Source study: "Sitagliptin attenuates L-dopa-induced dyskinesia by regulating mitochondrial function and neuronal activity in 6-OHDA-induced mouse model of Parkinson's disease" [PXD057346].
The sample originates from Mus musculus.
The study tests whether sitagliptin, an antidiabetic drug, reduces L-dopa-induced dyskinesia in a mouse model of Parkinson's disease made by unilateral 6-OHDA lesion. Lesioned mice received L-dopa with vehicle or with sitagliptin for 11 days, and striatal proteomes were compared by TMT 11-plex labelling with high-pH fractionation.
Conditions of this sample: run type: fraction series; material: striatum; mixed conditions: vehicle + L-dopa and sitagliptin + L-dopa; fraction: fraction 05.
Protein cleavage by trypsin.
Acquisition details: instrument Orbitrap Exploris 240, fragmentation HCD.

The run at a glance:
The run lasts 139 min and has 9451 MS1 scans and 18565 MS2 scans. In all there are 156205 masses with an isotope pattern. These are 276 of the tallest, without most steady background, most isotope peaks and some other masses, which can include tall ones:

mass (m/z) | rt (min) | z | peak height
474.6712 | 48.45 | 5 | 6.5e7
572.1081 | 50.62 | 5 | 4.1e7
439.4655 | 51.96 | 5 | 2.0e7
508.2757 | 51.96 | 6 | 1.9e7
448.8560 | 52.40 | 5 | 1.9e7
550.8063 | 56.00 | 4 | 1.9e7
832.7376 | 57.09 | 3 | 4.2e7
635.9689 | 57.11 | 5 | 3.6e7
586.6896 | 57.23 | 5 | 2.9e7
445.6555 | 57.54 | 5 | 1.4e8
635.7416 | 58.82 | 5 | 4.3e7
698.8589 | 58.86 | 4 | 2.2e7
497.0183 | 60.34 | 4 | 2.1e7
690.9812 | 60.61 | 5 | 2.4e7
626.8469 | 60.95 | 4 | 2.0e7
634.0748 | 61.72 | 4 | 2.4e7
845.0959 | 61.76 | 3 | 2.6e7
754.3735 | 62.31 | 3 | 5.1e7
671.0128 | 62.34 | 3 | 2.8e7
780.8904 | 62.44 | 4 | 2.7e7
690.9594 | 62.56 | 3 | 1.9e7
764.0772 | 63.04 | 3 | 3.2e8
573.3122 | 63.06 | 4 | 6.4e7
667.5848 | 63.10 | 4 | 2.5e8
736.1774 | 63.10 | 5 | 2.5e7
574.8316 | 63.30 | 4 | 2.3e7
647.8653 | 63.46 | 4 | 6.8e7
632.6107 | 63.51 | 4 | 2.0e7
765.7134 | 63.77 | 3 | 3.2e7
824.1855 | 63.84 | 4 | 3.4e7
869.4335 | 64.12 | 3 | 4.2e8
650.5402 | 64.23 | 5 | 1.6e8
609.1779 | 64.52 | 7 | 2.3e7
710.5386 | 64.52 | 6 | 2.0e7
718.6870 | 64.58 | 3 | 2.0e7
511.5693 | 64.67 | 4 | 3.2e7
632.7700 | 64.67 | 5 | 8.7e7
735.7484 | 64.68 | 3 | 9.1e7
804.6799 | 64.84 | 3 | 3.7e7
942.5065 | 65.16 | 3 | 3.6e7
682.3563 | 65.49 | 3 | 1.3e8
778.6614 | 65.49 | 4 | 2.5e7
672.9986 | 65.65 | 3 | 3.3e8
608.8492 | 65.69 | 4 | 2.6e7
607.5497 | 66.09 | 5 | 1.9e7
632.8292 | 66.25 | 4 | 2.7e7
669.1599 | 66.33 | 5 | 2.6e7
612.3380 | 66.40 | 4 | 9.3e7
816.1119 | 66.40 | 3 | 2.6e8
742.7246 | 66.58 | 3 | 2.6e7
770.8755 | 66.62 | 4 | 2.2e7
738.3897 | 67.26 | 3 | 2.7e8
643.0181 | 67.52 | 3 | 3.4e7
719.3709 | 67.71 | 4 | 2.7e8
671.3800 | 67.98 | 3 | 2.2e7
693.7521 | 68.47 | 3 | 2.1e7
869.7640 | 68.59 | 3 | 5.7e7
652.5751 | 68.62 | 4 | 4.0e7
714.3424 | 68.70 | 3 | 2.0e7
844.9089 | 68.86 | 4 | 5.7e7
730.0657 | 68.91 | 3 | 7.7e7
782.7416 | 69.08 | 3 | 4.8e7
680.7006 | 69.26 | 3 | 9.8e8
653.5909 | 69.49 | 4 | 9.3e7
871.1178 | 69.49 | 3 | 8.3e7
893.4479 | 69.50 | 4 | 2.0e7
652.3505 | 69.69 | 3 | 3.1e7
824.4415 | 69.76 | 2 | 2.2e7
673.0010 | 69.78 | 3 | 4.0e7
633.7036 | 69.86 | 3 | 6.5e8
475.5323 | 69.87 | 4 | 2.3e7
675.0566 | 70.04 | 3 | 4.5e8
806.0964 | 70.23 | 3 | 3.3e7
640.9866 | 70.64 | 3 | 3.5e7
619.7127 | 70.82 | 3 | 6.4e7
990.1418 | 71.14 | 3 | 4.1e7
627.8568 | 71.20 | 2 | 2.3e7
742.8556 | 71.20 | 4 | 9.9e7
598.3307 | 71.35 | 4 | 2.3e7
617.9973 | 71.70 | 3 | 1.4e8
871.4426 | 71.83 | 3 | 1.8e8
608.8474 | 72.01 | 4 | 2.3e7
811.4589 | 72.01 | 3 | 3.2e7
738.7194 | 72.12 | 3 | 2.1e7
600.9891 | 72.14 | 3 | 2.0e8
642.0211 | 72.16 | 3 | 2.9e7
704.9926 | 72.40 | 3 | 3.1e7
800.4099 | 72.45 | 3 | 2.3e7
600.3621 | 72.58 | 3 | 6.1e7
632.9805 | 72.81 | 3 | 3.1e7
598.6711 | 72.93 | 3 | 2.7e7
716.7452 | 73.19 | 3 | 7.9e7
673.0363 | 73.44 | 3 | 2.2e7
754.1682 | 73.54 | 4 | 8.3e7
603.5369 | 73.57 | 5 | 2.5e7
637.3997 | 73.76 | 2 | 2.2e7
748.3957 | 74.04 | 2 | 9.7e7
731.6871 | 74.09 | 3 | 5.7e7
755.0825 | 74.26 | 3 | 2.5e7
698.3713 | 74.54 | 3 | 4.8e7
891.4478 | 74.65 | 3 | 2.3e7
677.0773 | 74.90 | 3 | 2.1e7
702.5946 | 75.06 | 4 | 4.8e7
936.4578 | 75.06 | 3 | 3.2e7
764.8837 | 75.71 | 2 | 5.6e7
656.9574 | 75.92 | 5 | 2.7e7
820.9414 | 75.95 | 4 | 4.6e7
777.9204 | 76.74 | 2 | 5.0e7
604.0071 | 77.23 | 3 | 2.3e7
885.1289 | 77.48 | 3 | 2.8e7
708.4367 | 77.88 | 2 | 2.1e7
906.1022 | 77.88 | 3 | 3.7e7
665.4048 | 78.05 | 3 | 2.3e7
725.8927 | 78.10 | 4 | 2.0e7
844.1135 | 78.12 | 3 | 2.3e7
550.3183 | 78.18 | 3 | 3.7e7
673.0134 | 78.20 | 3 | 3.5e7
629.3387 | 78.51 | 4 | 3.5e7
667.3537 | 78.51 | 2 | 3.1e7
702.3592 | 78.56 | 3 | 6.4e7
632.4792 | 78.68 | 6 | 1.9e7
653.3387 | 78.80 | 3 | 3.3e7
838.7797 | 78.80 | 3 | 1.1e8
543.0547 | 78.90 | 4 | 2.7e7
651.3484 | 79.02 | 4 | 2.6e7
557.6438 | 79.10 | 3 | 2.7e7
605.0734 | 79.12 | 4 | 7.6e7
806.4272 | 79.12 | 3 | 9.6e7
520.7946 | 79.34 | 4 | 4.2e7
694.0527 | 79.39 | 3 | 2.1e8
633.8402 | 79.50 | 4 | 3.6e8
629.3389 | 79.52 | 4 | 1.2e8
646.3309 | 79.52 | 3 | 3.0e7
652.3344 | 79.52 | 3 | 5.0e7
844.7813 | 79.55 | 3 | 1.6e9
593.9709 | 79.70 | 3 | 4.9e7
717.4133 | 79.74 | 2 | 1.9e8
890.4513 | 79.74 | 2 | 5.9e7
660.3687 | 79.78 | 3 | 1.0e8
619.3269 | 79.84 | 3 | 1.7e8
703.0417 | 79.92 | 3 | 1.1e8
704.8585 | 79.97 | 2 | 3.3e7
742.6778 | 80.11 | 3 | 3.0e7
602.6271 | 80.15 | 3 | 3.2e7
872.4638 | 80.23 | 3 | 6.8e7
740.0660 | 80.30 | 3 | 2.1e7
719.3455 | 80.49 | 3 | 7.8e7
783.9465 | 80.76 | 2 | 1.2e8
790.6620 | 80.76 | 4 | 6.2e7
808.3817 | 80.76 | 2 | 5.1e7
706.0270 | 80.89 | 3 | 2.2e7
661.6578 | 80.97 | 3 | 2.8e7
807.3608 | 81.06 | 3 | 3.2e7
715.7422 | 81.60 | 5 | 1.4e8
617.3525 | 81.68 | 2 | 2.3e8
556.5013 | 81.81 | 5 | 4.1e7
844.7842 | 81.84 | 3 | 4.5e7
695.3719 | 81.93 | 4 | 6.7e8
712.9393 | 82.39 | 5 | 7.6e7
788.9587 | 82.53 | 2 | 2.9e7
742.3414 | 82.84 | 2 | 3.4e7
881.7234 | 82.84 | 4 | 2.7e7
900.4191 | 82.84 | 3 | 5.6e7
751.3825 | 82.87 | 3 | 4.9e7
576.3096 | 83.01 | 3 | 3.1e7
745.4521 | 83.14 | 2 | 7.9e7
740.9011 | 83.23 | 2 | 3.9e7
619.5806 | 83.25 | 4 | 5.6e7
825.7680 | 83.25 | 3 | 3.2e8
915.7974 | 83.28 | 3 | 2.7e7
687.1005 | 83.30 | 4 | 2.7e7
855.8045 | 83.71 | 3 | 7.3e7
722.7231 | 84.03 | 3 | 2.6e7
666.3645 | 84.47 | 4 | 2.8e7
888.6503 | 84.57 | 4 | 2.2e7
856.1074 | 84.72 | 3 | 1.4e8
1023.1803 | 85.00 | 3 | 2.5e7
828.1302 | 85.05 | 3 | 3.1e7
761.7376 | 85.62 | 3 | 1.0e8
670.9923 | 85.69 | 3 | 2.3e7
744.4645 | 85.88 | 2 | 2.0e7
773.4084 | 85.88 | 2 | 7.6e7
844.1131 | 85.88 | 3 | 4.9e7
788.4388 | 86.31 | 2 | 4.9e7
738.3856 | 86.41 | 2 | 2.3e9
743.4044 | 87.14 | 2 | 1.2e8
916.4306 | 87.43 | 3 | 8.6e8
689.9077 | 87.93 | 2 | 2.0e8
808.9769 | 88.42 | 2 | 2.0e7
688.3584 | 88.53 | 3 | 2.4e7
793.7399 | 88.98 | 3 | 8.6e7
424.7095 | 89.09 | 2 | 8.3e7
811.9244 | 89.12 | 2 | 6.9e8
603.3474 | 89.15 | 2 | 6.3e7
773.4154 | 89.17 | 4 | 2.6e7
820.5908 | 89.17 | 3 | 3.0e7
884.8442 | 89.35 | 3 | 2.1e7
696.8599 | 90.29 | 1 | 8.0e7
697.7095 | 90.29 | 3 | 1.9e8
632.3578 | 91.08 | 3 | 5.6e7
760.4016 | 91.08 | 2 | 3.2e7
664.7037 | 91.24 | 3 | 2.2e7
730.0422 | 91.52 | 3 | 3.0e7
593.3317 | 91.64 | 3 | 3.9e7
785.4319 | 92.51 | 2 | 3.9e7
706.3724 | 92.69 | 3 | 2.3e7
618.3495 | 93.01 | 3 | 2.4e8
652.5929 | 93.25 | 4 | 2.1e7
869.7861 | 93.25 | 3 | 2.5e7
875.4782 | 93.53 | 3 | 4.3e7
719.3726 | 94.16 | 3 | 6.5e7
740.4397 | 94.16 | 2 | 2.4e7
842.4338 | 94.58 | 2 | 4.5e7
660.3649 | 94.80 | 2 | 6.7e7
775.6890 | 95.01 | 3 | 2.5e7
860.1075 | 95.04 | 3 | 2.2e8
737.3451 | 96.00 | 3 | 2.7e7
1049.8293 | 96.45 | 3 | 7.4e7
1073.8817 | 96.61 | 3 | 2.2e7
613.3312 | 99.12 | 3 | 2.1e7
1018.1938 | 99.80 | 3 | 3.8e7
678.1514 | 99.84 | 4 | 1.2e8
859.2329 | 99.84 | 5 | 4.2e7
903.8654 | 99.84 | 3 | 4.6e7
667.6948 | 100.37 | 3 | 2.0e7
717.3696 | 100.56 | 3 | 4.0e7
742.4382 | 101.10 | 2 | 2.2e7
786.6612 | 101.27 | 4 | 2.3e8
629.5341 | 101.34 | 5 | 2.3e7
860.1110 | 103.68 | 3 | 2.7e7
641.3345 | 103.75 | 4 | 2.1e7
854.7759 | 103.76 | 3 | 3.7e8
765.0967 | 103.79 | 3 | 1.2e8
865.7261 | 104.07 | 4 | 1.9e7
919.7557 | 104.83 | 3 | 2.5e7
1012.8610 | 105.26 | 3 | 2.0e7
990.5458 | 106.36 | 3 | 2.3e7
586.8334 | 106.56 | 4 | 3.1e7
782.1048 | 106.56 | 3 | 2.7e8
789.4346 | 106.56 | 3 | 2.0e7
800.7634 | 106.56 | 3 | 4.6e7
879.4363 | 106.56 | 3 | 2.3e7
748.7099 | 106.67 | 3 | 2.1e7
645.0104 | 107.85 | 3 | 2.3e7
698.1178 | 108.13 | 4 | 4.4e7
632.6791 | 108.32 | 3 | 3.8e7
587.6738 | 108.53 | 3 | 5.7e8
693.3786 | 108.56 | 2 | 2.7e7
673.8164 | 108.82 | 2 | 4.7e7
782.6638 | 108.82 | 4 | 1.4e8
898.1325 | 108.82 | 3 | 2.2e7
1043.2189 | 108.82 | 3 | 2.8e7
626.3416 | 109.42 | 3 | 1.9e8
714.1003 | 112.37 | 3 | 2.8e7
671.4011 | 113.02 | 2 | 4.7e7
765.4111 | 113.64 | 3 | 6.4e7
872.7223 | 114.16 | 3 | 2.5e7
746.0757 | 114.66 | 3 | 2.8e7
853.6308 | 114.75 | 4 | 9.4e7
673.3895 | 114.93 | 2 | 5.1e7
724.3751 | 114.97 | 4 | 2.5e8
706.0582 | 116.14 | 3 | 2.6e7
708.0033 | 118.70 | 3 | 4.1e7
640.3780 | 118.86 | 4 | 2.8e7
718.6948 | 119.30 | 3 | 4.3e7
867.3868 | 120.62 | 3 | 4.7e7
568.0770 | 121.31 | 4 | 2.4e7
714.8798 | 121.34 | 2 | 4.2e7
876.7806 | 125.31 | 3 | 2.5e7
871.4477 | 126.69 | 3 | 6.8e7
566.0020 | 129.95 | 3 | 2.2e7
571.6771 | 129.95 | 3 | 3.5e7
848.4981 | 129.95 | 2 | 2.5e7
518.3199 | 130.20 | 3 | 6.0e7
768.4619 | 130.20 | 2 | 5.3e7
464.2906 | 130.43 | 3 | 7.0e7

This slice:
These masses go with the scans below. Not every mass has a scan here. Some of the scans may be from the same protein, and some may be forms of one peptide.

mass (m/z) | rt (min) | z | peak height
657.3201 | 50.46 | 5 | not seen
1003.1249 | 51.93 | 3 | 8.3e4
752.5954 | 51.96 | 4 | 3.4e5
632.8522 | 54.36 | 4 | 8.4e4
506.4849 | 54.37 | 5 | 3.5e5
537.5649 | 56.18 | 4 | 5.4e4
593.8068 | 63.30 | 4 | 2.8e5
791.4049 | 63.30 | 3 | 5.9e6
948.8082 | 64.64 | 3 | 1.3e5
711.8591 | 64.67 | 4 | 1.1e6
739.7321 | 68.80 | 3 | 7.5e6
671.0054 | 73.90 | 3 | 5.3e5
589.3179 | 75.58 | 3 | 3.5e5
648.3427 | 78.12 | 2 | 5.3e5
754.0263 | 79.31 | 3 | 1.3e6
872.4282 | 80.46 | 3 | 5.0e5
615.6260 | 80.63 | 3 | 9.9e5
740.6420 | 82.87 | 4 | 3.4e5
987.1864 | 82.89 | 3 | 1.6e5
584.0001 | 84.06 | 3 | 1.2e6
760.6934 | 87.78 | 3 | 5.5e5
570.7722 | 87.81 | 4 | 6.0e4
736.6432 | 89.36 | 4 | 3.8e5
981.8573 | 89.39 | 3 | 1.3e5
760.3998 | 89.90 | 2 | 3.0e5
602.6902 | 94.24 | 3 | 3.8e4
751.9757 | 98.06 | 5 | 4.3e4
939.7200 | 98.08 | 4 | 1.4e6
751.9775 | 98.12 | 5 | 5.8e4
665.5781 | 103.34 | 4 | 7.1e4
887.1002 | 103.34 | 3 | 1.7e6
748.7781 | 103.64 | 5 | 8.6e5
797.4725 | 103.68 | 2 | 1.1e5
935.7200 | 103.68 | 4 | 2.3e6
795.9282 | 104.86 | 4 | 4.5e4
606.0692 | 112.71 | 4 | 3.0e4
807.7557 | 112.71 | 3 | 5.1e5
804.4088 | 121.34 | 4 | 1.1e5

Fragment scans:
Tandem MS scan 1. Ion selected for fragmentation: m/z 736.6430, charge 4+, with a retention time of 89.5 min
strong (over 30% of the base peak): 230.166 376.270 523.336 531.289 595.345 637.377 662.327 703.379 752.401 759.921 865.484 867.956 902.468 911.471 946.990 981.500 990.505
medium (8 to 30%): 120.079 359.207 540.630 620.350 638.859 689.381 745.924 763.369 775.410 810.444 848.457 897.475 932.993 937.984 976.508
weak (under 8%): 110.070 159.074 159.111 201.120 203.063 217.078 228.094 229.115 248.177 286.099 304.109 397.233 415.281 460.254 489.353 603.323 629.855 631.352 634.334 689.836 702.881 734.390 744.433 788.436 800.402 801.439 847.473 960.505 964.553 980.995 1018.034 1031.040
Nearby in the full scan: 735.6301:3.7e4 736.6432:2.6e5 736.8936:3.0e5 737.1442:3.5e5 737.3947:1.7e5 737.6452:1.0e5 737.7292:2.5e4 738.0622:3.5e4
Assignment: [+229.1629]-ETAMIGK[+229.1629]SELTDSASVLDNFK[+229.1629] (confident, 99%)
Ions assigned:
120.079 → imm F
159.074 → int. SA
201.120 → int. LD-CO
203.063 → int. DS
217.078 → int. SE
229.115 → int. LD
230.166 → tag ion
286.099 → int. TDS-H2O
304.109 → int. TDS
359.207 → b1
376.270 → y1
415.281 → int. GK[+229.1629]
460.254 → b2
523.336 → y2
531.289 → b3
595.345 → b7++
620.350 → y3-NH3
629.855 → b8-H2O++
631.352 → int. GK[+229.1629]SE
634.334 → a4
637.377 → y3
638.859 → b8++
662.327 → b4
703.379 → b9++
734.390 → y4-H2O
752.401 → y4
759.921 → b10++
775.410 → b5
801.439 → b11-H2O++
810.444 → b11++
847.473 → y5-H2O
848.457 → y5-NH3
865.484 → y5
867.956 → b12++
902.468 → b13-H2O++
911.471 → b13++
937.984 → b14-H2O++
946.990 → b14++
964.553 → y6
981.500 → b15-H2O++
990.505 → b15++
1031.040 → b16-H2O++

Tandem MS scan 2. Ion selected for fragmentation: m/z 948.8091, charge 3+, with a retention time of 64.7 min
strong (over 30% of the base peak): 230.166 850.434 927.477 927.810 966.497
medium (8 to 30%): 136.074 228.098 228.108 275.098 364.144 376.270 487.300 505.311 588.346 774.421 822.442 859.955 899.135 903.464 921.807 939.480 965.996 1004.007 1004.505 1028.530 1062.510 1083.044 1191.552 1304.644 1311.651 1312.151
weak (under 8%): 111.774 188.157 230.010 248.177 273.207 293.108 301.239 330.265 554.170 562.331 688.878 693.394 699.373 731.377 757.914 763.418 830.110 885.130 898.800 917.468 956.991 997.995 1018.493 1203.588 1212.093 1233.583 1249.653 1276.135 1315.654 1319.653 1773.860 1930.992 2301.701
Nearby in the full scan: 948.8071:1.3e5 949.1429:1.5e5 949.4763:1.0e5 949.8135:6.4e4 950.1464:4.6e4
Assignment: [+42.0106]-SYAEK[+229.1629]PDEITK[+229.1629]DEWM[+15.9949]EK[+229.1629] (confident, 99%)
Ions assigned:
136.074 → imm Y
230.166 → tag ion
275.098 → b2-H2O
293.108 → b2
364.144 → b3
376.270 → y1
487.300 → y2-H2O
505.311 → y2
588.346 → y3-CH4SO
699.373 → int. EK[+229.1629]PD
774.421 → y4-CH4SO
822.442 → a5
850.434 → b5
903.464 → y5-CH4SO
927.477 → parent-CH4SO+++
927.810 → parent-CH4SO+++ 13C
939.480 → b12++
965.996 → y12-CH4SO++
966.497 → y12-CH4SO++ 13C
997.995 → y12++
1004.007 → b13++
1004.505 → b13++ 13C
1018.493 → y6-CH4SO
1062.510 → b7
1191.552 → b8
1304.644 → b9
1930.992 → y12-CH4SO

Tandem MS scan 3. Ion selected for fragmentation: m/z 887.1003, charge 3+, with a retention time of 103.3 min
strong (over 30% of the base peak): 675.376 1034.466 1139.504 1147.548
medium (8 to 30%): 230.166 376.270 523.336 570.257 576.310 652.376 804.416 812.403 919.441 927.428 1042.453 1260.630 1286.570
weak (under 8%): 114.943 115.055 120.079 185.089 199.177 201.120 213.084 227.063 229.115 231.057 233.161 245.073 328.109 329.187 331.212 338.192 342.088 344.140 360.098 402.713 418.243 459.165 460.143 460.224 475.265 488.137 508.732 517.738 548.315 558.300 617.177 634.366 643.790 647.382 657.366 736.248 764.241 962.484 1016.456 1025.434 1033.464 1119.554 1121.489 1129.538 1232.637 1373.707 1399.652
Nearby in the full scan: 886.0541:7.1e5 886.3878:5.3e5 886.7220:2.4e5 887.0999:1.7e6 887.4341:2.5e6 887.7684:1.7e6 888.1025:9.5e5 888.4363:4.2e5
Assignment: [+229.1629]-TSGTVEDDLIIFPDDC[+57.0215]EFK[+229.1629] (confident, 99%)
Ions assigned:
120.079 → imm F
185.089 → int. PD-CO
201.120 → int. TV
213.084 → int. PD
227.063 → int. ED-H2O
229.115 → int. VE
230.166 → tag ion
231.057 → int. DD
245.073 → int. ED
328.109 → int. PDD
331.212 → b1
342.088 → int. EDD-H2O
344.140 → int. VED
360.098 → int. EDD
376.270 → y1
418.243 → b2
459.165 → int. VEDD
475.265 → b3
488.137 → int. PDDC[+57.0215]
523.336 → y2
548.315 → a4
558.300 → b4-H2O
570.257 → y7++
576.310 → b4
617.177 → int. PDDC[+57.0215]E
634.366 → y3-H2O
643.790 → y8++
647.382 → a5
652.376 → y3
657.366 → b5-H2O
675.376 → b5
764.241 → int. PDDC[+57.0215]EF
804.416 → b6
812.403 → y4
919.441 → b7
927.428 → y5
1016.456 → b8-H2O
1025.434 → y6-NH3
1034.466 → b8
1042.453 → y6
1119.554 → a9
1121.489 → y7-H2O
1129.538 → b9-H2O
1139.504 → y7
1147.548 → b9
1232.637 → a10
1260.630 → b10
1286.570 → y8
1373.707 → b11
1399.652 → y9

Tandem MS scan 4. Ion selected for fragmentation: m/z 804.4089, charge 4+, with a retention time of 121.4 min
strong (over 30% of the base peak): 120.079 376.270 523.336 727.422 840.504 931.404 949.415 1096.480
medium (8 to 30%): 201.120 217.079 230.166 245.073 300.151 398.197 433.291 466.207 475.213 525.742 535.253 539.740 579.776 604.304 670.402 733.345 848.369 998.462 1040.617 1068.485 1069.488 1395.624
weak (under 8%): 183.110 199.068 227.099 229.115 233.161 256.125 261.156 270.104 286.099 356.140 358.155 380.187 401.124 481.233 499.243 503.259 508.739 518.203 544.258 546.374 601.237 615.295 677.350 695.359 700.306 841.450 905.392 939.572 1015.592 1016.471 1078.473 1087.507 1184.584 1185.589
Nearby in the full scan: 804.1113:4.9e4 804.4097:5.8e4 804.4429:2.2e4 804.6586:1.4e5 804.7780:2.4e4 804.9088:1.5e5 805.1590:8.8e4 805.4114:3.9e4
Assignment: TGPAATTLSDTAAAESLVDSSEVTVIGFFK[+229.1629] (fairly confident, 90%)
Ions assigned:
120.079 → imm F
183.110 → int. LS-H2O
199.068 → int. DT-H2O
201.120 → int. LS
217.079 → int. DT
229.115 → int. EV
230.166 → tag ion
256.125 → b3
376.270 → y1
380.187 → b5-H2O
398.197 → b5
481.233 → b6-H2O
499.243 → b6
523.336 → y2
670.402 → y3
695.359 → b8-H2O
727.422 → y4
840.504 → y5
939.572 → y6
998.462 → b11-H2O
1016.471 → b11
1040.617 → y7
1087.507 → b12

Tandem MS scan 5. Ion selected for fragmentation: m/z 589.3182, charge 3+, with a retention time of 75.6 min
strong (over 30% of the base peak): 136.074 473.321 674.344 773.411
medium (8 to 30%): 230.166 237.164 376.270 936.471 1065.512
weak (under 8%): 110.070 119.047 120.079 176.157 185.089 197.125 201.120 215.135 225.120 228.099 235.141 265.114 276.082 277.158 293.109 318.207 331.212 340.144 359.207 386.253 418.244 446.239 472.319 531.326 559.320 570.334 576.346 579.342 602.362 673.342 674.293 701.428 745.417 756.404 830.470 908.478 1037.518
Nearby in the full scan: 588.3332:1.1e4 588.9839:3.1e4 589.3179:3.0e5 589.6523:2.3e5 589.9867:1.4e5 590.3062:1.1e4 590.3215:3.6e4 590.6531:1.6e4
Assignment: [+229.1629]-ESLDVYELDPK[+229.1629] (confident, 99%)
Ions assigned:
136.074 → imm Y
201.120 → int. SL
230.166 → tag ion
237.164 → y2++
265.114 → int. YE-CO
293.109 → int. YE
331.212 → a1
359.207 → b1
376.270 → y1
418.244 → a2
446.239 → b2
473.321 → y2
531.326 → a3
559.320 → b3
570.334 → y3-H2O
674.344 → b4
701.428 → y4
745.417 → a5
773.411 → b5
830.470 → y5
908.478 → a6
936.471 → b6
1037.518 → a7
1065.512 → b7

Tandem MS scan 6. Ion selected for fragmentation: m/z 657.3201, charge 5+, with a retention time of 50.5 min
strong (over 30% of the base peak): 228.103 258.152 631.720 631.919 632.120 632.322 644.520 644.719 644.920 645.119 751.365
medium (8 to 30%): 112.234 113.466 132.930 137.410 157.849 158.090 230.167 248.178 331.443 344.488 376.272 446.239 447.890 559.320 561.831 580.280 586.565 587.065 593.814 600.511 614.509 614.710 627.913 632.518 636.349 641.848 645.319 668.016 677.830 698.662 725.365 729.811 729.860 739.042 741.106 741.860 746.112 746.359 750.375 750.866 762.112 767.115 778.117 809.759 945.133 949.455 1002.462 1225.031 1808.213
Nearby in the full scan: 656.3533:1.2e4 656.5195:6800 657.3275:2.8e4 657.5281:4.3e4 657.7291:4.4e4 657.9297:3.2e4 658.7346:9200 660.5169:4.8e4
Assignment: unidentified

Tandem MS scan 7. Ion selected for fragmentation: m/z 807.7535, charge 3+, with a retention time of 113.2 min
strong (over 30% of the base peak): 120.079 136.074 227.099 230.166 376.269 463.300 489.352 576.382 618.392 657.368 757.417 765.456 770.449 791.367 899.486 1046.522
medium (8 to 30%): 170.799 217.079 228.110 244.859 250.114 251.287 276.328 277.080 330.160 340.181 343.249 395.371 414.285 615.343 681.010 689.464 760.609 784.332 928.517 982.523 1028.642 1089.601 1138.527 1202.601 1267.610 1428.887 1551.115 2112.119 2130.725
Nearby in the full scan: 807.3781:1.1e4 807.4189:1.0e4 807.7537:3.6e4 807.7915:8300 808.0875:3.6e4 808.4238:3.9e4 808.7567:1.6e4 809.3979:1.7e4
Assignment: [+229.1629]-IAQDLEM[+15.9949]YGINYFEIK[+229.1629] (confident, 99%)
Ions assigned:
120.079 → imm F
136.074 → imm Y
230.166 → tag ion
277.080 → int. EM[+15.9949]
343.249 → b1
376.269 → y1
414.285 → b2
489.352 → y2
618.392 → y3
657.368 → b4
765.456 → y4
770.449 → b5
899.486 → b6
928.517 → y5
982.523 → b7-CH4SO
1046.522 → b7
1202.601 → b9-CH4SO

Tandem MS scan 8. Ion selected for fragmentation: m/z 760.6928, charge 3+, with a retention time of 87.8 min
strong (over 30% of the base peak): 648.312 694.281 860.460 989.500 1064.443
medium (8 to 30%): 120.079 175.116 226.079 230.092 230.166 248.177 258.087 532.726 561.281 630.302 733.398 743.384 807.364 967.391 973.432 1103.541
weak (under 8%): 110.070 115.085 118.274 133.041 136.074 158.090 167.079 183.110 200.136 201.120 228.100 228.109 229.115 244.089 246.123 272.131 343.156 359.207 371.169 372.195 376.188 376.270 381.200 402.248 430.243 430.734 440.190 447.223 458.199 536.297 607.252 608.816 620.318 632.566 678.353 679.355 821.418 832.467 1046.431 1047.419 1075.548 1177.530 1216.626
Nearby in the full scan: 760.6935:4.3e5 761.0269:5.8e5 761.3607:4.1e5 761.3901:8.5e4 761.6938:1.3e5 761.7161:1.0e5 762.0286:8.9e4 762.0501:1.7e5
Assignment: [+229.1629]-EAMSLVENLPC[+57.0215]ISC[+57.0215]ASNR (confident, 99%)
Ions assigned:
133.041 → imm C(cam)
158.090 → y1-NH3
175.116 → y1
183.110 → int. SL-H2O
201.120 → int. SL
226.079 → int. EN-H2O
229.115 → int. VE
230.092 → int. PC[+57.0215]-CO
230.166 → tag ion
244.089 → int. EN
258.087 → int. PC[+57.0215]
272.131 → y2-NH3
343.156 → int. VEN
359.207 → b1
371.169 → int. LPC[+57.0215]
376.188 → y3
402.248 → a2
430.243 → b2
447.223 → y4
458.199 → int. PC[+57.0215]IS
532.726 → y9++
561.281 → b3
607.252 → y5
620.318 → a4
630.302 → b4-H2O
648.312 → b4
694.281 → y6
743.384 → b5-H2O
807.364 → y7
832.467 → a6
860.460 → b6
967.391 → y8
989.500 → b7
1046.431 → y9-H2O
1047.419 → y9-NH3
1064.443 → y9
1075.548 → a8
1103.541 → b8
1177.530 → y10
1216.626 → b9

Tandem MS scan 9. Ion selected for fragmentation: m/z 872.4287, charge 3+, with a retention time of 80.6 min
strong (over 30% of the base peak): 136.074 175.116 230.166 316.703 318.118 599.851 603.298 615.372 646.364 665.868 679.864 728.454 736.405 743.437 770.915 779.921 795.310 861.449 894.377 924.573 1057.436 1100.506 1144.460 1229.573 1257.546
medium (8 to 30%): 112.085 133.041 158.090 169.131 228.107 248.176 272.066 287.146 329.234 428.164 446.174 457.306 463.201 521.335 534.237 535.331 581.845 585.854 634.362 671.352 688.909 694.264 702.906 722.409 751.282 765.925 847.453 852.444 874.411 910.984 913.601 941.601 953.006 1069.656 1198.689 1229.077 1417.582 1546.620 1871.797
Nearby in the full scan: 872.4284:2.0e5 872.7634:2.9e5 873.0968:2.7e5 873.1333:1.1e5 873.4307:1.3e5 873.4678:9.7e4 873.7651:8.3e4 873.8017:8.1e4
Assignment: [+229.1629]-VFRLPVQEC[+57.0215]LSYVTC[+57.0215]AQC[+57.0215]R (confident, 99%)
Ions assigned:
112.085 → imm R-NH3
133.041 → imm C(cam)
136.074 → imm Y
158.090 → y1-NH3
175.116 → y1
230.166 → tag ion
316.703 → b3++
318.118 → y2-NH3
329.234 → b1
446.174 → y3-NH3
463.201 → y3
534.237 → y4
535.331 → b7++
599.851 → b8++
615.372 → b3-NH3
671.352 → b9-NH3++
679.864 → b9++
694.264 → y5
728.454 → b4-NH3
736.405 → b10++
770.915 → b11-H2O++
779.921 → b11++
795.310 → y6
852.444 → b12-H2O++
861.449 → b12++
894.377 → y7
910.984 → b13++
913.601 → a6
924.573 → b6-NH3
941.601 → b6
1057.436 → y8
1069.656 → b7
1144.460 → y9
1198.689 → b8
1257.546 → y10
1417.582 → y11
1546.620 → y12

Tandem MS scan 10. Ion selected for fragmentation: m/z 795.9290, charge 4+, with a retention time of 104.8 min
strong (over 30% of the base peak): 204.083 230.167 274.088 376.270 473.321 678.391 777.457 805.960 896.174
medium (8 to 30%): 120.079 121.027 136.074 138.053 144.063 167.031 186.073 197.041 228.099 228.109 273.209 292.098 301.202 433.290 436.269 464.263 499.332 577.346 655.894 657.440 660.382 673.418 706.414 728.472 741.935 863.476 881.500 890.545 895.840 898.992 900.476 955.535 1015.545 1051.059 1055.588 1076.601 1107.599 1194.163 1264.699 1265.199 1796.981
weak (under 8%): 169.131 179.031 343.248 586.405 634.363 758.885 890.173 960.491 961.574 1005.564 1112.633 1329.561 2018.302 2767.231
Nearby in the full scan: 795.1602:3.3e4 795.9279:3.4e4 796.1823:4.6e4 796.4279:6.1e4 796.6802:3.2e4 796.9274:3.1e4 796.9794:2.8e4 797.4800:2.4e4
Assignment: unknown

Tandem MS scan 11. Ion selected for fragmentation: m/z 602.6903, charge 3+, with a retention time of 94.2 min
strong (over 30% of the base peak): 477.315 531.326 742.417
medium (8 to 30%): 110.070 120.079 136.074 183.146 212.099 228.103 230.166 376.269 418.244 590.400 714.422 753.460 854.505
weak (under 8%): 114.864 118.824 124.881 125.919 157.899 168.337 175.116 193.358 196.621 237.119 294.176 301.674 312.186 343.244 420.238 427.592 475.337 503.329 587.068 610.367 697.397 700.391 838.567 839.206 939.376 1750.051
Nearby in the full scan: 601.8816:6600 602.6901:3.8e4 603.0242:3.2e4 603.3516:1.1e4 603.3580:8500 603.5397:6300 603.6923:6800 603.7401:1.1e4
Assignment: [+229.1629]-TSLPNPITYLTK[+229.1629] (confident, 99%)
Ions assigned:
136.074 → imm Y
212.099 → int. PN
230.166 → tag ion
294.176 → int. PIT-H2O
312.186 → int. PIT
376.269 → y1
418.244 → b2
477.315 → y2
503.329 → a3
531.326 → b3
590.400 → y3
610.367 → b4-H2O
714.422 → a5
742.417 → b5
753.460 → y4
854.505 → y5

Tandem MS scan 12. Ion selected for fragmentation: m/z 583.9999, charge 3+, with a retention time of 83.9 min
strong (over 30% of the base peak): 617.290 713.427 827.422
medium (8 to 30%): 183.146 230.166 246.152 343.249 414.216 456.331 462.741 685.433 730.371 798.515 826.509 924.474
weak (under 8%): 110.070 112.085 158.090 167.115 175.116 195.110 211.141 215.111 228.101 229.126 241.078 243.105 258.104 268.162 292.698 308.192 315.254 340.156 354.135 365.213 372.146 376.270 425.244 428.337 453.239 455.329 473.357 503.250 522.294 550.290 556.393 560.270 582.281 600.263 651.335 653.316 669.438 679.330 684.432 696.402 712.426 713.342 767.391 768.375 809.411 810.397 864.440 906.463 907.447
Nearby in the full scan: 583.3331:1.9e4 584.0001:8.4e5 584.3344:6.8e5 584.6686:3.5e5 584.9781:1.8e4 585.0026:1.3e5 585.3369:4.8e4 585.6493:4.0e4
Assignment: [+229.1629]-ILQELPPLGGGAEAR (confident, 99%)
Ions assigned:
112.085 → imm R-NH3
158.090 → y1-NH3
167.115 → int. PP-CO
175.116 → y1
183.146 → int. LP-CO
195.110 → int. PP
211.141 → int. LP
229.126 → y2-NH3
230.166 → tag ion
243.105 → int. GGGA
246.152 → y2
258.104 → int. QE
268.162 → int. PLG
308.192 → int. LPP
315.254 → a1
343.249 → b1
365.213 → int. PPLG
414.216 → y9++
428.337 → a2
453.239 → int. PLGGGA
456.331 → b2
462.741 → y10++
503.250 → y5
556.393 → a3
560.270 → y6
600.263 → y7-NH3
617.290 → y7
685.433 → a4
696.402 → b4-NH3
713.342 → y8-NH3
713.427 → b4
730.371 → y8
798.515 → a5
809.411 → y9-H2O
810.397 → y9-NH3
826.509 → b5
827.422 → y9
906.463 → y10-H2O
907.447 → y10-NH3
924.474 → y10

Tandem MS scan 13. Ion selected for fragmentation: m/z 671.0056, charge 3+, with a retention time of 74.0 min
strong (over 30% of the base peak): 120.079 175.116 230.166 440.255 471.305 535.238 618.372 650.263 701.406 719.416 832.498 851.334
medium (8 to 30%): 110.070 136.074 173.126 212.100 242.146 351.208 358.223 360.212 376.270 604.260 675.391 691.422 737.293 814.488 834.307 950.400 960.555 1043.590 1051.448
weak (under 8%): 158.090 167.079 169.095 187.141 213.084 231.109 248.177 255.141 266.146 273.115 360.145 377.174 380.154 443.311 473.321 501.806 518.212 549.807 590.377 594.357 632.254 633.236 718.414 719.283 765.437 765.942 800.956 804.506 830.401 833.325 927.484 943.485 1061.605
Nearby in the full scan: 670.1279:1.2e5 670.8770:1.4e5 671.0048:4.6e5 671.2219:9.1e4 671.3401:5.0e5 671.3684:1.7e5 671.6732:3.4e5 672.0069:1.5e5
Assignment: [+229.1629]-QLFTLQTVNSN[+0.9840]GTSDR (confident, 99%)
Ions assigned:
120.079 → imm F
158.090 → y1-NH3
175.116 → y1
230.166 → tag ion
242.146 → int. LQ
273.115 → y2-NH3
358.223 → b1
360.145 → y3-NH3
377.174 → y3
443.311 → a2
471.305 → b2
518.212 → y5-NH3
535.238 → y5
590.377 → a3
618.372 → b3
632.254 → y6-H2O
633.236 → y6-NH3
650.263 → y6
691.422 → a4
701.406 → b4-H2O
719.283 → y7-H2O
719.416 → b4
737.293 → y7
804.506 → a5
814.488 → b5-H2O
832.498 → b5
833.325 → y8-H2O
834.307 → y8-NH3
851.334 → y8
950.400 → y9
960.555 → b6
1043.590 → b7-H2O
1051.448 → y10
1061.605 → b7

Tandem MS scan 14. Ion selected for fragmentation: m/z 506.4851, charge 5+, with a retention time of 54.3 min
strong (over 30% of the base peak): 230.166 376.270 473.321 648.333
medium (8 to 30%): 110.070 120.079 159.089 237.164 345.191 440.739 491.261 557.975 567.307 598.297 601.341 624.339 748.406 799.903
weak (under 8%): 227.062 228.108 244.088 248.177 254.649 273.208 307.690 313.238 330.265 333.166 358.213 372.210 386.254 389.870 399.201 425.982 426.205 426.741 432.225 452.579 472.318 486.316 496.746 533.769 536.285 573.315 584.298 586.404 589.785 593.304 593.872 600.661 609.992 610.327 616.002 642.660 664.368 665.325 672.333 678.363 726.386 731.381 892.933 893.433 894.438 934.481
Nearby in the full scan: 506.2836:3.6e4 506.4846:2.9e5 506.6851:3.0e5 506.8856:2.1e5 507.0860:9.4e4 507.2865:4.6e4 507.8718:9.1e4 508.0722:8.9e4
Assignment: [+229.1629]-DIREHEWFK[+229.1629]QDLPK[+229.1629] (confident, 99%)
Ions assigned:
110.070 → imm H
120.079 → imm F
159.089 → imm W
230.166 → tag ion
237.164 → y2++
244.088 → int. QD
307.690 → b3++
345.191 → b1
372.210 → b4++
376.270 → y1
399.201 → b7+++
432.225 → b5-NH3++
440.739 → b5++
473.321 → y2
486.316 → int. K[+229.1629]Q
496.746 → b6-NH3++
536.285 → int. IREH
567.307 → b9+++
586.404 → y3
589.785 → b7-NH3++
593.872 → y6++
598.297 → b7++
601.341 → int. K[+229.1629]QD
609.992 → b10+++
610.327 → b10+++ 13C
648.333 → b11+++
726.386 → b4-NH3
748.406 → int. FK[+229.1629]QD

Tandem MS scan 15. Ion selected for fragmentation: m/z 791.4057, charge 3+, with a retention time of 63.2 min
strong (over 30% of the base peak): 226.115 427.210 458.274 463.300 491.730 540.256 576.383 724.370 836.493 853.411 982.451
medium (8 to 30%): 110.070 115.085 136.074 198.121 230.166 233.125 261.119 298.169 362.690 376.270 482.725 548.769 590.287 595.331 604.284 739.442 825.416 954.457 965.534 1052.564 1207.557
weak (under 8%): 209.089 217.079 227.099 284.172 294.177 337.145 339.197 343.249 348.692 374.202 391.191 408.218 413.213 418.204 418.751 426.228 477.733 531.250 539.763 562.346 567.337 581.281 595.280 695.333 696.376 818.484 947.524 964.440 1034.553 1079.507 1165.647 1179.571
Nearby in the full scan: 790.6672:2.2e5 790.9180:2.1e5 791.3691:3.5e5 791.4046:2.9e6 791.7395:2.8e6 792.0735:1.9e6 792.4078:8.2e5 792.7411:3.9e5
Assignment: [+229.1629]-LDHEEEPQLSEPYLSK[+229.1629] (confident, 99%)
Ions assigned:
110.070 → imm H
136.074 → imm Y
198.121 → int. PQ-CO
209.089 → int. EP-H2O
217.079 → int. SE
226.115 → int. PQ
227.099 → int. EP
230.166 → tag ion
233.125 → int. PY-CO
261.119 → int. PY
298.169 → b3++
339.197 → int. PQL
343.249 → b1
362.690 → b4++
374.202 → int. PYL
376.270 → y1
418.204 → b5-H2O++
418.751 → y5++
426.228 → int. PQLS
427.210 → b5++
458.274 → b2
463.300 → y2
482.725 → b6-H2O++
491.730 → b6++
531.250 → b7-H2O++
540.256 → b7++
567.337 → a3
576.383 → y3
595.280 → b8-H2O++
595.331 → b3
604.284 → b8++
695.333 → b10-H2O++
696.376 → a4
724.370 → b4
739.442 → y4
818.484 → y5-H2O
825.416 → a5
836.493 → y5
853.411 → b5
947.524 → y6-H2O
954.457 → a6
964.440 → b6-H2O
965.534 → y6
982.451 → b6
1034.553 → y7-H2O
1052.564 → y7
1079.507 → b7
1165.647 → y8
1179.571 → a8
1207.557 → b8

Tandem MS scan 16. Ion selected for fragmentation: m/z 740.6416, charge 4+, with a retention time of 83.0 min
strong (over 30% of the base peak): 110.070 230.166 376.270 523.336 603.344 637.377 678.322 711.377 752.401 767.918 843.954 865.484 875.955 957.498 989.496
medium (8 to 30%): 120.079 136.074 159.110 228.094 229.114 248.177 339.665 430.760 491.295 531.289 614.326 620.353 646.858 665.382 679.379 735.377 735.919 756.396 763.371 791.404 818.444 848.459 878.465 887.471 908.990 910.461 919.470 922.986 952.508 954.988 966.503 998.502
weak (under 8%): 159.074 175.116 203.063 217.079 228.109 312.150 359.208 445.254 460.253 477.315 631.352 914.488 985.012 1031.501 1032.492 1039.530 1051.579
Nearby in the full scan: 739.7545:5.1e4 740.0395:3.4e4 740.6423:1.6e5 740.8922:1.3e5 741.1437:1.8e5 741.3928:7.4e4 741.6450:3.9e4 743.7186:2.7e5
Compared with scan 1, this peptide measures about 15.99 Da heavier. Recurring here: scan 1's b1, b2, b3, y1, y2, y3, y4 and y5. Moved by the same mass, divided by the ion's charge: that scan's b4 to 678.322, b5 to 791.404, b7++ to 603.344, b8++ to 646.858, b9++ to 711.377.
Assignment: [+229.1629]-ETAM[+15.9949]IGK[+229.1629]SELTDSASVLDNFK[+229.1629] (confident, 99%)
Ions assigned:
120.079 → imm F
159.074 → int. SA
203.063 → int. DS
217.079 → int. SE
229.114 → int. LD
230.166 → tag ion
359.208 → b1
376.270 → y1
460.253 → b2
523.336 → y2
531.289 → b3
603.344 → b7++
614.326 → b4-CH4SO
620.353 → y3-NH3
631.352 → int. GK[+229.1629]SE
637.377 → y3
646.858 → b8++
678.322 → b4
711.377 → b9++
735.377 → y4-NH3
752.401 → y4
767.918 → b10++
791.404 → b5
818.444 → b11++
848.459 → y5-NH3
865.484 → y5
875.955 → b12++
910.461 → b13-H2O++
919.470 → b13++
954.988 → b14++
989.496 → b15-H2O++
998.502 → b15++
1039.530 → b16-NH3++
1051.579 → y7

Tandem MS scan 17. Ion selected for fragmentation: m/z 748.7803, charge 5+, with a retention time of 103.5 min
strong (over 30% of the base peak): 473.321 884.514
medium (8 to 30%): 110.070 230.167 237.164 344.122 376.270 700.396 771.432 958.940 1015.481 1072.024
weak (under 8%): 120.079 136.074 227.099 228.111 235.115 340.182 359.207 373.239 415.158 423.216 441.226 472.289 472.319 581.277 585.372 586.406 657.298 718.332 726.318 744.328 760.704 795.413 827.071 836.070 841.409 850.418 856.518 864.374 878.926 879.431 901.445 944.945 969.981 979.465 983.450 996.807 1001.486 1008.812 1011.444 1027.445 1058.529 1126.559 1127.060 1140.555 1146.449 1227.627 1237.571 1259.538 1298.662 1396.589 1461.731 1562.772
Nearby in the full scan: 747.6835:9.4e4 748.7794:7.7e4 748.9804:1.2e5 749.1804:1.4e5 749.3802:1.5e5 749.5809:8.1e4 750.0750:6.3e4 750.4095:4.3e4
Assignment: [+229.1629]-ELLDALPMDAYTHGC[+57.0215]ILHPELTTDSMIPK[+229.1629] (confident, 99%)
Ions assigned:
110.070 → imm H
136.074 → imm Y
227.099 → int. PE
230.167 → tag ion
235.115 → int. HP
237.164 → y2++
340.182 → int. PEL
344.122 → int. PMD
359.207 → b1
376.270 → y1
415.158 → int. PMDA
441.226 → int. PELT
472.289 → b2
473.321 → y2
585.372 → b3
586.406 → y3
657.298 → int. PELTTD
700.396 → b4
760.704 → b18+++
771.432 → b5
836.070 → b20+++
841.409 → b13-H2O++
850.418 → b13++
856.518 → a6
878.926 → b14++
879.431 → b14++ 13C
884.514 → b6
958.940 → b15++
979.465 → b24+++
1015.481 → b16++
1072.024 → b17++
1140.555 → b18++
1227.627 → b9
1298.662 → b10
1461.731 → b11
1562.772 → b12

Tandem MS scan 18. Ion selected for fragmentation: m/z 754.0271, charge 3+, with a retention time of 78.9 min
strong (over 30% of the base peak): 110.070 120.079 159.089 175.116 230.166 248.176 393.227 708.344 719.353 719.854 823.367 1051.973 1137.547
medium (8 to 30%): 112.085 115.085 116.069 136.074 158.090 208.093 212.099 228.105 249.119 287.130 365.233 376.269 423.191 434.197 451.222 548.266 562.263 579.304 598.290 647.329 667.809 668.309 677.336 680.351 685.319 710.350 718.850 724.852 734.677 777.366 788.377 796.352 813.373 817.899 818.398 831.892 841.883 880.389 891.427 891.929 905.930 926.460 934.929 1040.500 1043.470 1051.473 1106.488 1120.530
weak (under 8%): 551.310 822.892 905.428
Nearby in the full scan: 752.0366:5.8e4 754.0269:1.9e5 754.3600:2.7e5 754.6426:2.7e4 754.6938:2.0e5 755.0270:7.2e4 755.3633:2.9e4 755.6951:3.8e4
Assignment: [+229.1629]-YWEDGSRPNLQSFFER (confident, 99%)
Ions assigned:
112.085 → imm R-NH3
120.079 → imm F
136.074 → imm Y
158.090 → y1-NH3
159.089 → imm W
175.116 → y1
212.099 → int. PN
230.166 → tag ion
287.130 → y2-NH3
365.233 → a1
393.227 → b1
434.197 → y3-NH3
451.222 → y3
551.310 → a2
562.263 → b7++
579.304 → b2
598.290 → y4
647.329 → y10++
667.809 → b9++
668.309 → b9++ 13C
680.351 → a3
685.319 → y5
708.344 → b3
710.350 → y12-H2O++
719.353 → y12++
719.854 → y12++ 13C
788.377 → b11++
796.352 → y6-NH3
813.373 → y6
822.892 → b12-H2O++
823.367 → b4
831.892 → b12++
880.389 → b5
905.428 → b13++
905.930 → b13++ 13C
926.460 → y7
1040.500 → y8
1106.488 → b7-NH3
1120.530 → y9-NH3
1137.547 → y9

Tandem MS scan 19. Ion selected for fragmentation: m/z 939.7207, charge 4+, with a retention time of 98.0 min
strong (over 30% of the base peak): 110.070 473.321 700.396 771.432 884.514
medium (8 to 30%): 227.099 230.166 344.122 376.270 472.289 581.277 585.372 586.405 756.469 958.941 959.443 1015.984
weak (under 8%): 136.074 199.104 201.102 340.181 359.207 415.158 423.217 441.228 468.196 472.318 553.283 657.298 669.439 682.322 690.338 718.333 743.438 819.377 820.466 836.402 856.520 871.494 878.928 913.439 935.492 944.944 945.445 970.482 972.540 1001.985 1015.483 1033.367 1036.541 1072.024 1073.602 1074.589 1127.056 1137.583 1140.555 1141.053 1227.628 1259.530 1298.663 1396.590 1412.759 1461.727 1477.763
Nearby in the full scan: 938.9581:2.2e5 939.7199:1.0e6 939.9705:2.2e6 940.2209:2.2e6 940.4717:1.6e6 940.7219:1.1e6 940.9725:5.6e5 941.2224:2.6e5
Against scan 17, this peptide measures about 15.99 Da heavier. The peaks in common include scan 17's b14++, b15++, b16++, b17++, b18++, y1, y2 and y3.
Assignment: [+229.1629]-ELLDALPMDAYTHGC[+57.0215]ILHPELTTDSM[+15.9949]IPK[+229.1629] (confident, 99%)
Ions assigned:
110.070 → imm H
136.074 → imm Y
199.104 → int. PE-CO
227.099 → int. PE
230.166 → tag ion
340.181 → int. PEL
344.122 → int. PMD
359.207 → b1
376.270 → y1
415.158 → int. PMDA
441.228 → int. PELT
468.196 → int. HGC[+57.0215]I
472.289 → b2
473.321 → y2
585.372 → b3
586.405 → y3
657.298 → int. PELTTD
669.439 → y4-CH4SO
700.396 → b4
743.438 → a5
756.469 → y5-CH4SO
771.432 → b5
820.466 → y5
856.520 → a6
871.494 → y6-CH4SO
878.928 → b14++
884.514 → b6
935.492 → y6
958.941 → b15++
959.443 → b15++ 13C
972.540 → y7-CH4SO
1015.483 → b16++
1015.984 → b16++ 13C
1036.541 → y7
1072.024 → b17++
1137.583 → y8
1140.555 → b18++
1141.053 → b18++ 13C
1227.628 → b9
1298.663 → b10
1412.759 → y11-CH4SO
1461.727 → b11

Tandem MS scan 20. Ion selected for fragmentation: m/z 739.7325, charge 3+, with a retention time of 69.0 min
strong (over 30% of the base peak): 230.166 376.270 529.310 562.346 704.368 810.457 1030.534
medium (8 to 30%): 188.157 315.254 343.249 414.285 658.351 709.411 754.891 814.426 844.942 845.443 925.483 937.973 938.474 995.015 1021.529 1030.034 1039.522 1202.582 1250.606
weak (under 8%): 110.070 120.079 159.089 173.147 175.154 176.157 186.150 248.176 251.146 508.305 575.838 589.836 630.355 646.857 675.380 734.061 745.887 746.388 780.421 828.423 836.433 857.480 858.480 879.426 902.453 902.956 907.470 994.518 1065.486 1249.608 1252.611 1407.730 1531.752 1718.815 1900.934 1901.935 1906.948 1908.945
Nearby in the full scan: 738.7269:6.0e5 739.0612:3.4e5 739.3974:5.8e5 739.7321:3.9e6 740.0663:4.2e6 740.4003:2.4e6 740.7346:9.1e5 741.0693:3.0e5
Assignment: [+229.1629]-IADEK[+229.1629]YNDTFWK[+229.1629] (confident, 99%)
Ions assigned:
120.079 → imm F
159.089 → imm W
230.166 → tag ion
315.254 → a1
343.249 → b1
376.270 → y1
414.285 → b2
508.305 → b5++
529.310 → b3
562.346 → y2
589.836 → b6++
630.355 → a4
646.857 → b7++
658.351 → b4
704.368 → b8++
709.411 → y3
734.061 → parent-NH3+++
745.887 → b9-H2O++
746.388 → b9-H2O++ 13C
754.891 → b9++
780.421 → y8++
810.457 → y4
828.423 → b10++
836.433 → y9-NH3++
844.942 → y9++
845.443 → y9++ 13C
902.453 → y10++
902.956 → y10++ 13C
907.470 → y5-H2O
925.483 → y5
937.973 → y11++
938.474 → y11++ 13C
1039.522 → y6
1202.582 → y7
1407.730 → b8

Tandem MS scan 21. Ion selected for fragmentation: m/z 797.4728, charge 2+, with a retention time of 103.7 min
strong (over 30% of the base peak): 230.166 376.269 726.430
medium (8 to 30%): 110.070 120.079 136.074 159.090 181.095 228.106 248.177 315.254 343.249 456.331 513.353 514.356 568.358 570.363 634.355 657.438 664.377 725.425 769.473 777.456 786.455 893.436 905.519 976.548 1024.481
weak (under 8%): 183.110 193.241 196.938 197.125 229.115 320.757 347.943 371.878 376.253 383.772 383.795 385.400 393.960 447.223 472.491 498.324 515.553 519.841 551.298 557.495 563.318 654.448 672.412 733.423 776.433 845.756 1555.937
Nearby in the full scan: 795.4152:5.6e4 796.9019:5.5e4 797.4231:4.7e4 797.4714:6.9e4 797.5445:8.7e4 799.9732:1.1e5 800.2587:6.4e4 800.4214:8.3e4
Assignment: [+229.1629]-FSSLLQALEK[+229.1629] (confident, 99%)
Ions assigned:
120.079 → imm F
230.166 → tag ion
376.269 → y1
551.298 → b3
664.377 → b4
672.412 → y4-NH3
777.456 → b5
905.519 → b6
976.548 → b7

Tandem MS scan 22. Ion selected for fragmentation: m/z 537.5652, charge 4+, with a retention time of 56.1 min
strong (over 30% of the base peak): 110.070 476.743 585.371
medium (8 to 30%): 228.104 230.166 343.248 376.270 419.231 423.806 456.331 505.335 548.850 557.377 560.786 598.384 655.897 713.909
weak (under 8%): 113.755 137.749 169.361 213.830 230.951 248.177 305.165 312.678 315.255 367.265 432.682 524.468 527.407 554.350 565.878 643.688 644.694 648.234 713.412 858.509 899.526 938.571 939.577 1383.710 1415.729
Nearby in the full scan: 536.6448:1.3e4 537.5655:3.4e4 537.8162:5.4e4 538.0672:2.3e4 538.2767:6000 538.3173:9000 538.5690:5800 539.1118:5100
Assignment: [+229.1629]-ILEHDDVSYLK[+229.1629]K[+229.1629] (confident, 99%)
Ions assigned:
110.070 → imm H
230.166 → tag ion
315.255 → a1
343.248 → b1
367.265 → y2++
376.270 → y1
419.231 → b5++
423.806 → y3++
456.331 → b2
476.743 → b6++
505.335 → y4++
548.850 → y5++
557.377 → a3
560.786 → b8-H2O++
585.371 → b3
598.384 → y6++
655.897 → y7++
713.412 → y8++
713.909 → y8++ 13C

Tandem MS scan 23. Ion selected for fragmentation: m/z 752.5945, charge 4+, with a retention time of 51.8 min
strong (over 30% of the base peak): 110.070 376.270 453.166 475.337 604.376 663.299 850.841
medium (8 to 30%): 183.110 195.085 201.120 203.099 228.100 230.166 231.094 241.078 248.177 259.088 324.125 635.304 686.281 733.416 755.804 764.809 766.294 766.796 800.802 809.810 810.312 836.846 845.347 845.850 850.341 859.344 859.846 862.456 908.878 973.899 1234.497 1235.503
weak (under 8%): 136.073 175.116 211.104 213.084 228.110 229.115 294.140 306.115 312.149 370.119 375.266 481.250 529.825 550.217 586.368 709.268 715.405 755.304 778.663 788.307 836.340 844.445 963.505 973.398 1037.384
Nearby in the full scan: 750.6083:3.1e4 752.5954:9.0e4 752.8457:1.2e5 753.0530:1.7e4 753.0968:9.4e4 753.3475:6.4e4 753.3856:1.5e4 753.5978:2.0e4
Assignment: HGEEPLPSEEEHC[+57.0215]SVVEVTEEEVK[+229.1629] (confident, 99%)
Ions assigned:
110.070 → imm H
183.110 → int. VT-H2O
195.085 → b2
201.120 → int. VT
203.099 → int. TE-CO
211.104 → int. VE-H2O
213.084 → int. TE-H2O
229.115 → int. VE
230.166 → tag ion
231.094 → int. TE
241.078 → int. EE-H2O
259.088 → int. EE
306.115 → b3-H2O
324.125 → b3
376.270 → y1
453.166 → b4
475.337 → y2
550.217 → b5
586.368 → y3-H2O
604.376 → y3
635.304 → a6
663.299 → b6
686.281 → b12++
709.268 → int. PSEEEH
715.405 → y4-H2O
733.416 → y4
766.294 → b13++
766.796 → b13++ 13C
800.802 → b14-H2O++
809.810 → b14++
810.312 → b14++ 13C
844.445 → y5-H2O
850.341 → b15-H2O++
859.344 → b15++
859.846 → b15++ 13C
862.456 → y5
908.878 → b16++
963.505 → y6
973.398 → b17++
1234.497 → b11
1235.503 → b11 13C

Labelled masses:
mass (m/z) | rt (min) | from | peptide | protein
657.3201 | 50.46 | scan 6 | unknown | -
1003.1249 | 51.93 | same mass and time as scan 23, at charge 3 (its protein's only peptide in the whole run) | HGEEPLPSEEEHC[+57.0215]SVVEVTEEEVK[+229.1629] | Camkk1 (rests on one peptide)
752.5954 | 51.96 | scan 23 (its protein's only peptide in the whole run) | HGEEPLPSEEEHC[+57.0215]SVVEVTEEEVK[+229.1629] | Camkk1 (rests on one peptide)
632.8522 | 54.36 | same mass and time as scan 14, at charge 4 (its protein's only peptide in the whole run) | [+229.1629]-DIREHEWFK[+229.1629]QDLPK[+229.1629] | Prkaa1 (rests on one peptide)
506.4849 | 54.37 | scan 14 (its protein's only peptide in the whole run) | [+229.1629]-DIREHEWFK[+229.1629]QDLPK[+229.1629] | Prkaa1 (rests on one peptide)
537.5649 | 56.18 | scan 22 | [+229.1629]-ILEHDDVSYLK[+229.1629]K[+229.1629] | Gdap1l1
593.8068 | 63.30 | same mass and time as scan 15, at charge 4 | [+229.1629]-LDHEEEPQLSEPYLSK[+229.1629] | Gdap1l1
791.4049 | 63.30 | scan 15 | [+229.1629]-LDHEEEPQLSEPYLSK[+229.1629] | Gdap1l1
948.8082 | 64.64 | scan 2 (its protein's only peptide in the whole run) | [+42.0106]-SYAEK[+229.1629]PDEITK[+229.1629]DEWM[+15.9949]EK[+229.1629] | Gid8 (rests on one peptide)
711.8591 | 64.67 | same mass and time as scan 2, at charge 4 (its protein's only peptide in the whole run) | [+42.0106]-SYAEK[+229.1629]PDEITK[+229.1629]DEWM[+15.9949]EK[+229.1629] | Gid8 (rests on one peptide)
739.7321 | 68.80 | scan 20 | [+229.1629]-IADEK[+229.1629]YNDTFWK[+229.1629] | Hsp90b1
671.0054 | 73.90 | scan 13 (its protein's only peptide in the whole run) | [+229.1629]-QLFTLQTVNSN[+0.9840]GTSDR | Usp11 (rests on one peptide)
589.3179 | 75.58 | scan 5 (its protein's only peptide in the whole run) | [+229.1629]-ESLDVYELDPK[+229.1629] | Asah1 (rests on one peptide)
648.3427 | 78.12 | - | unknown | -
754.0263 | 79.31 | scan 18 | [+229.1629]-YWEDGSRPNLQSFFER | Gdap1l1
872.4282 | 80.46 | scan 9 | [+229.1629]-VFRLPVQEC[+57.0215]LSYVTC[+57.0215]AQC[+57.0215]R | Plxnb2
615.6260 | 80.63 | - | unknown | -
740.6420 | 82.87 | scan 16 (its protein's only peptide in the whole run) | [+229.1629]-ETAM[+15.9949]IGK[+229.1629]SELTDSASVLDNFK[+229.1629] | Strn (rests on one peptide)
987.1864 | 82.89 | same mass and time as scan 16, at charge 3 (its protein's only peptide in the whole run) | [+229.1629]-ETAM[+15.9949]IGK[+229.1629]SELTDSASVLDNFK[+229.1629] | Strn (rests on one peptide)
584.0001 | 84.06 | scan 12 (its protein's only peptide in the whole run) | [+229.1629]-ILQELPPLGGGAEAR | Lancl3 (rests on one peptide)
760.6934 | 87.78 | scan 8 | [+229.1629]-EAMSLVENLPC[+57.0215]ISC[+57.0215]ASNR | Plxnb2
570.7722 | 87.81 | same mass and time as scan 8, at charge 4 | [+229.1629]-EAMSLVENLPC[+57.0215]ISC[+57.0215]ASNR | Plxnb2
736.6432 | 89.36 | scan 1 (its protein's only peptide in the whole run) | [+229.1629]-ETAMIGK[+229.1629]SELTDSASVLDNFK[+229.1629] | Strn (rests on one peptide)
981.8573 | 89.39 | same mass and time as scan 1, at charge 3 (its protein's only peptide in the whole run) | [+229.1629]-ETAMIGK[+229.1629]SELTDSASVLDNFK[+229.1629] | Strn (rests on one peptide)
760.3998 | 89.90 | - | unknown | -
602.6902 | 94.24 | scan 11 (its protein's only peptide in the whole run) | [+229.1629]-TSLPNPITYLTK[+229.1629] | Ndufb10 (rests on one peptide)
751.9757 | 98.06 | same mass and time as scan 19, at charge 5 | [+229.1629]-ELLDALPMDAYTHGC[+57.0215]ILHPELTTDSM[+15.9949]IPK[+229.1629] | Gdap1l1
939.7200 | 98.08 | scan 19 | [+229.1629]-ELLDALPMDAYTHGC[+57.0215]ILHPELTTDSM[+15.9949]IPK[+229.1629] | Gdap1l1
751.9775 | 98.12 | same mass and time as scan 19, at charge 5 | [+229.1629]-ELLDALPMDAYTHGC[+57.0215]ILHPELTTDSM[+15.9949]IPK[+229.1629] | Gdap1l1
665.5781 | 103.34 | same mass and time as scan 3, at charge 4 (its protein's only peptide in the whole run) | [+229.1629]-TSGTVEDDLIIFPDDC[+57.0215]EFK[+229.1629] | Adrm1 (rests on one peptide)
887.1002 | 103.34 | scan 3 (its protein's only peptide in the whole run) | [+229.1629]-TSGTVEDDLIIFPDDC[+57.0215]EFK[+229.1629] | Adrm1 (rests on one peptide)
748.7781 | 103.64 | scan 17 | [+229.1629]-ELLDALPMDAYTHGC[+57.0215]ILHPELTTDSMIPK[+229.1629] | Gdap1l1
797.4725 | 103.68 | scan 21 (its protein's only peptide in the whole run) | [+229.1629]-FSSLLQALEK[+229.1629] | Trim65 (rests on one peptide)
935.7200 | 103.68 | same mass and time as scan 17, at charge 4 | [+229.1629]-ELLDALPMDAYTHGC[+57.0215]ILHPELTTDSMIPK[+229.1629] | Gdap1l1
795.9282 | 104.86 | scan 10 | unknown | -
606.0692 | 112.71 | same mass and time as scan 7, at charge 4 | [+229.1629]-IAQDLEM[+15.9949]YGINYFEIK[+229.1629] | Ezr
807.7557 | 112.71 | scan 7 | [+229.1629]-IAQDLEM[+15.9949]YGINYFEIK[+229.1629] | Ezr
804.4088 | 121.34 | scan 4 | TGPAATTLSDTAAAESLVDSSEVTVIGFFK[+229.1629] | P4hb

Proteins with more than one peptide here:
- Scans 8 and 9: 2 peptides of Plexin-B2 (Plxnb2, B2RXS4). These scans cover residues 463-481 and 619-636 of its 1842 residues.
- Scans 15, 17, 18, 19 and 22: 4 peptides of Ganglioside-induced differentiation-associated protein 1-like 1 (Gdap1l1, Q8VE33). These scans cover residues 150-178, 198-213, 221-232 and 292-307 of its 370 residues.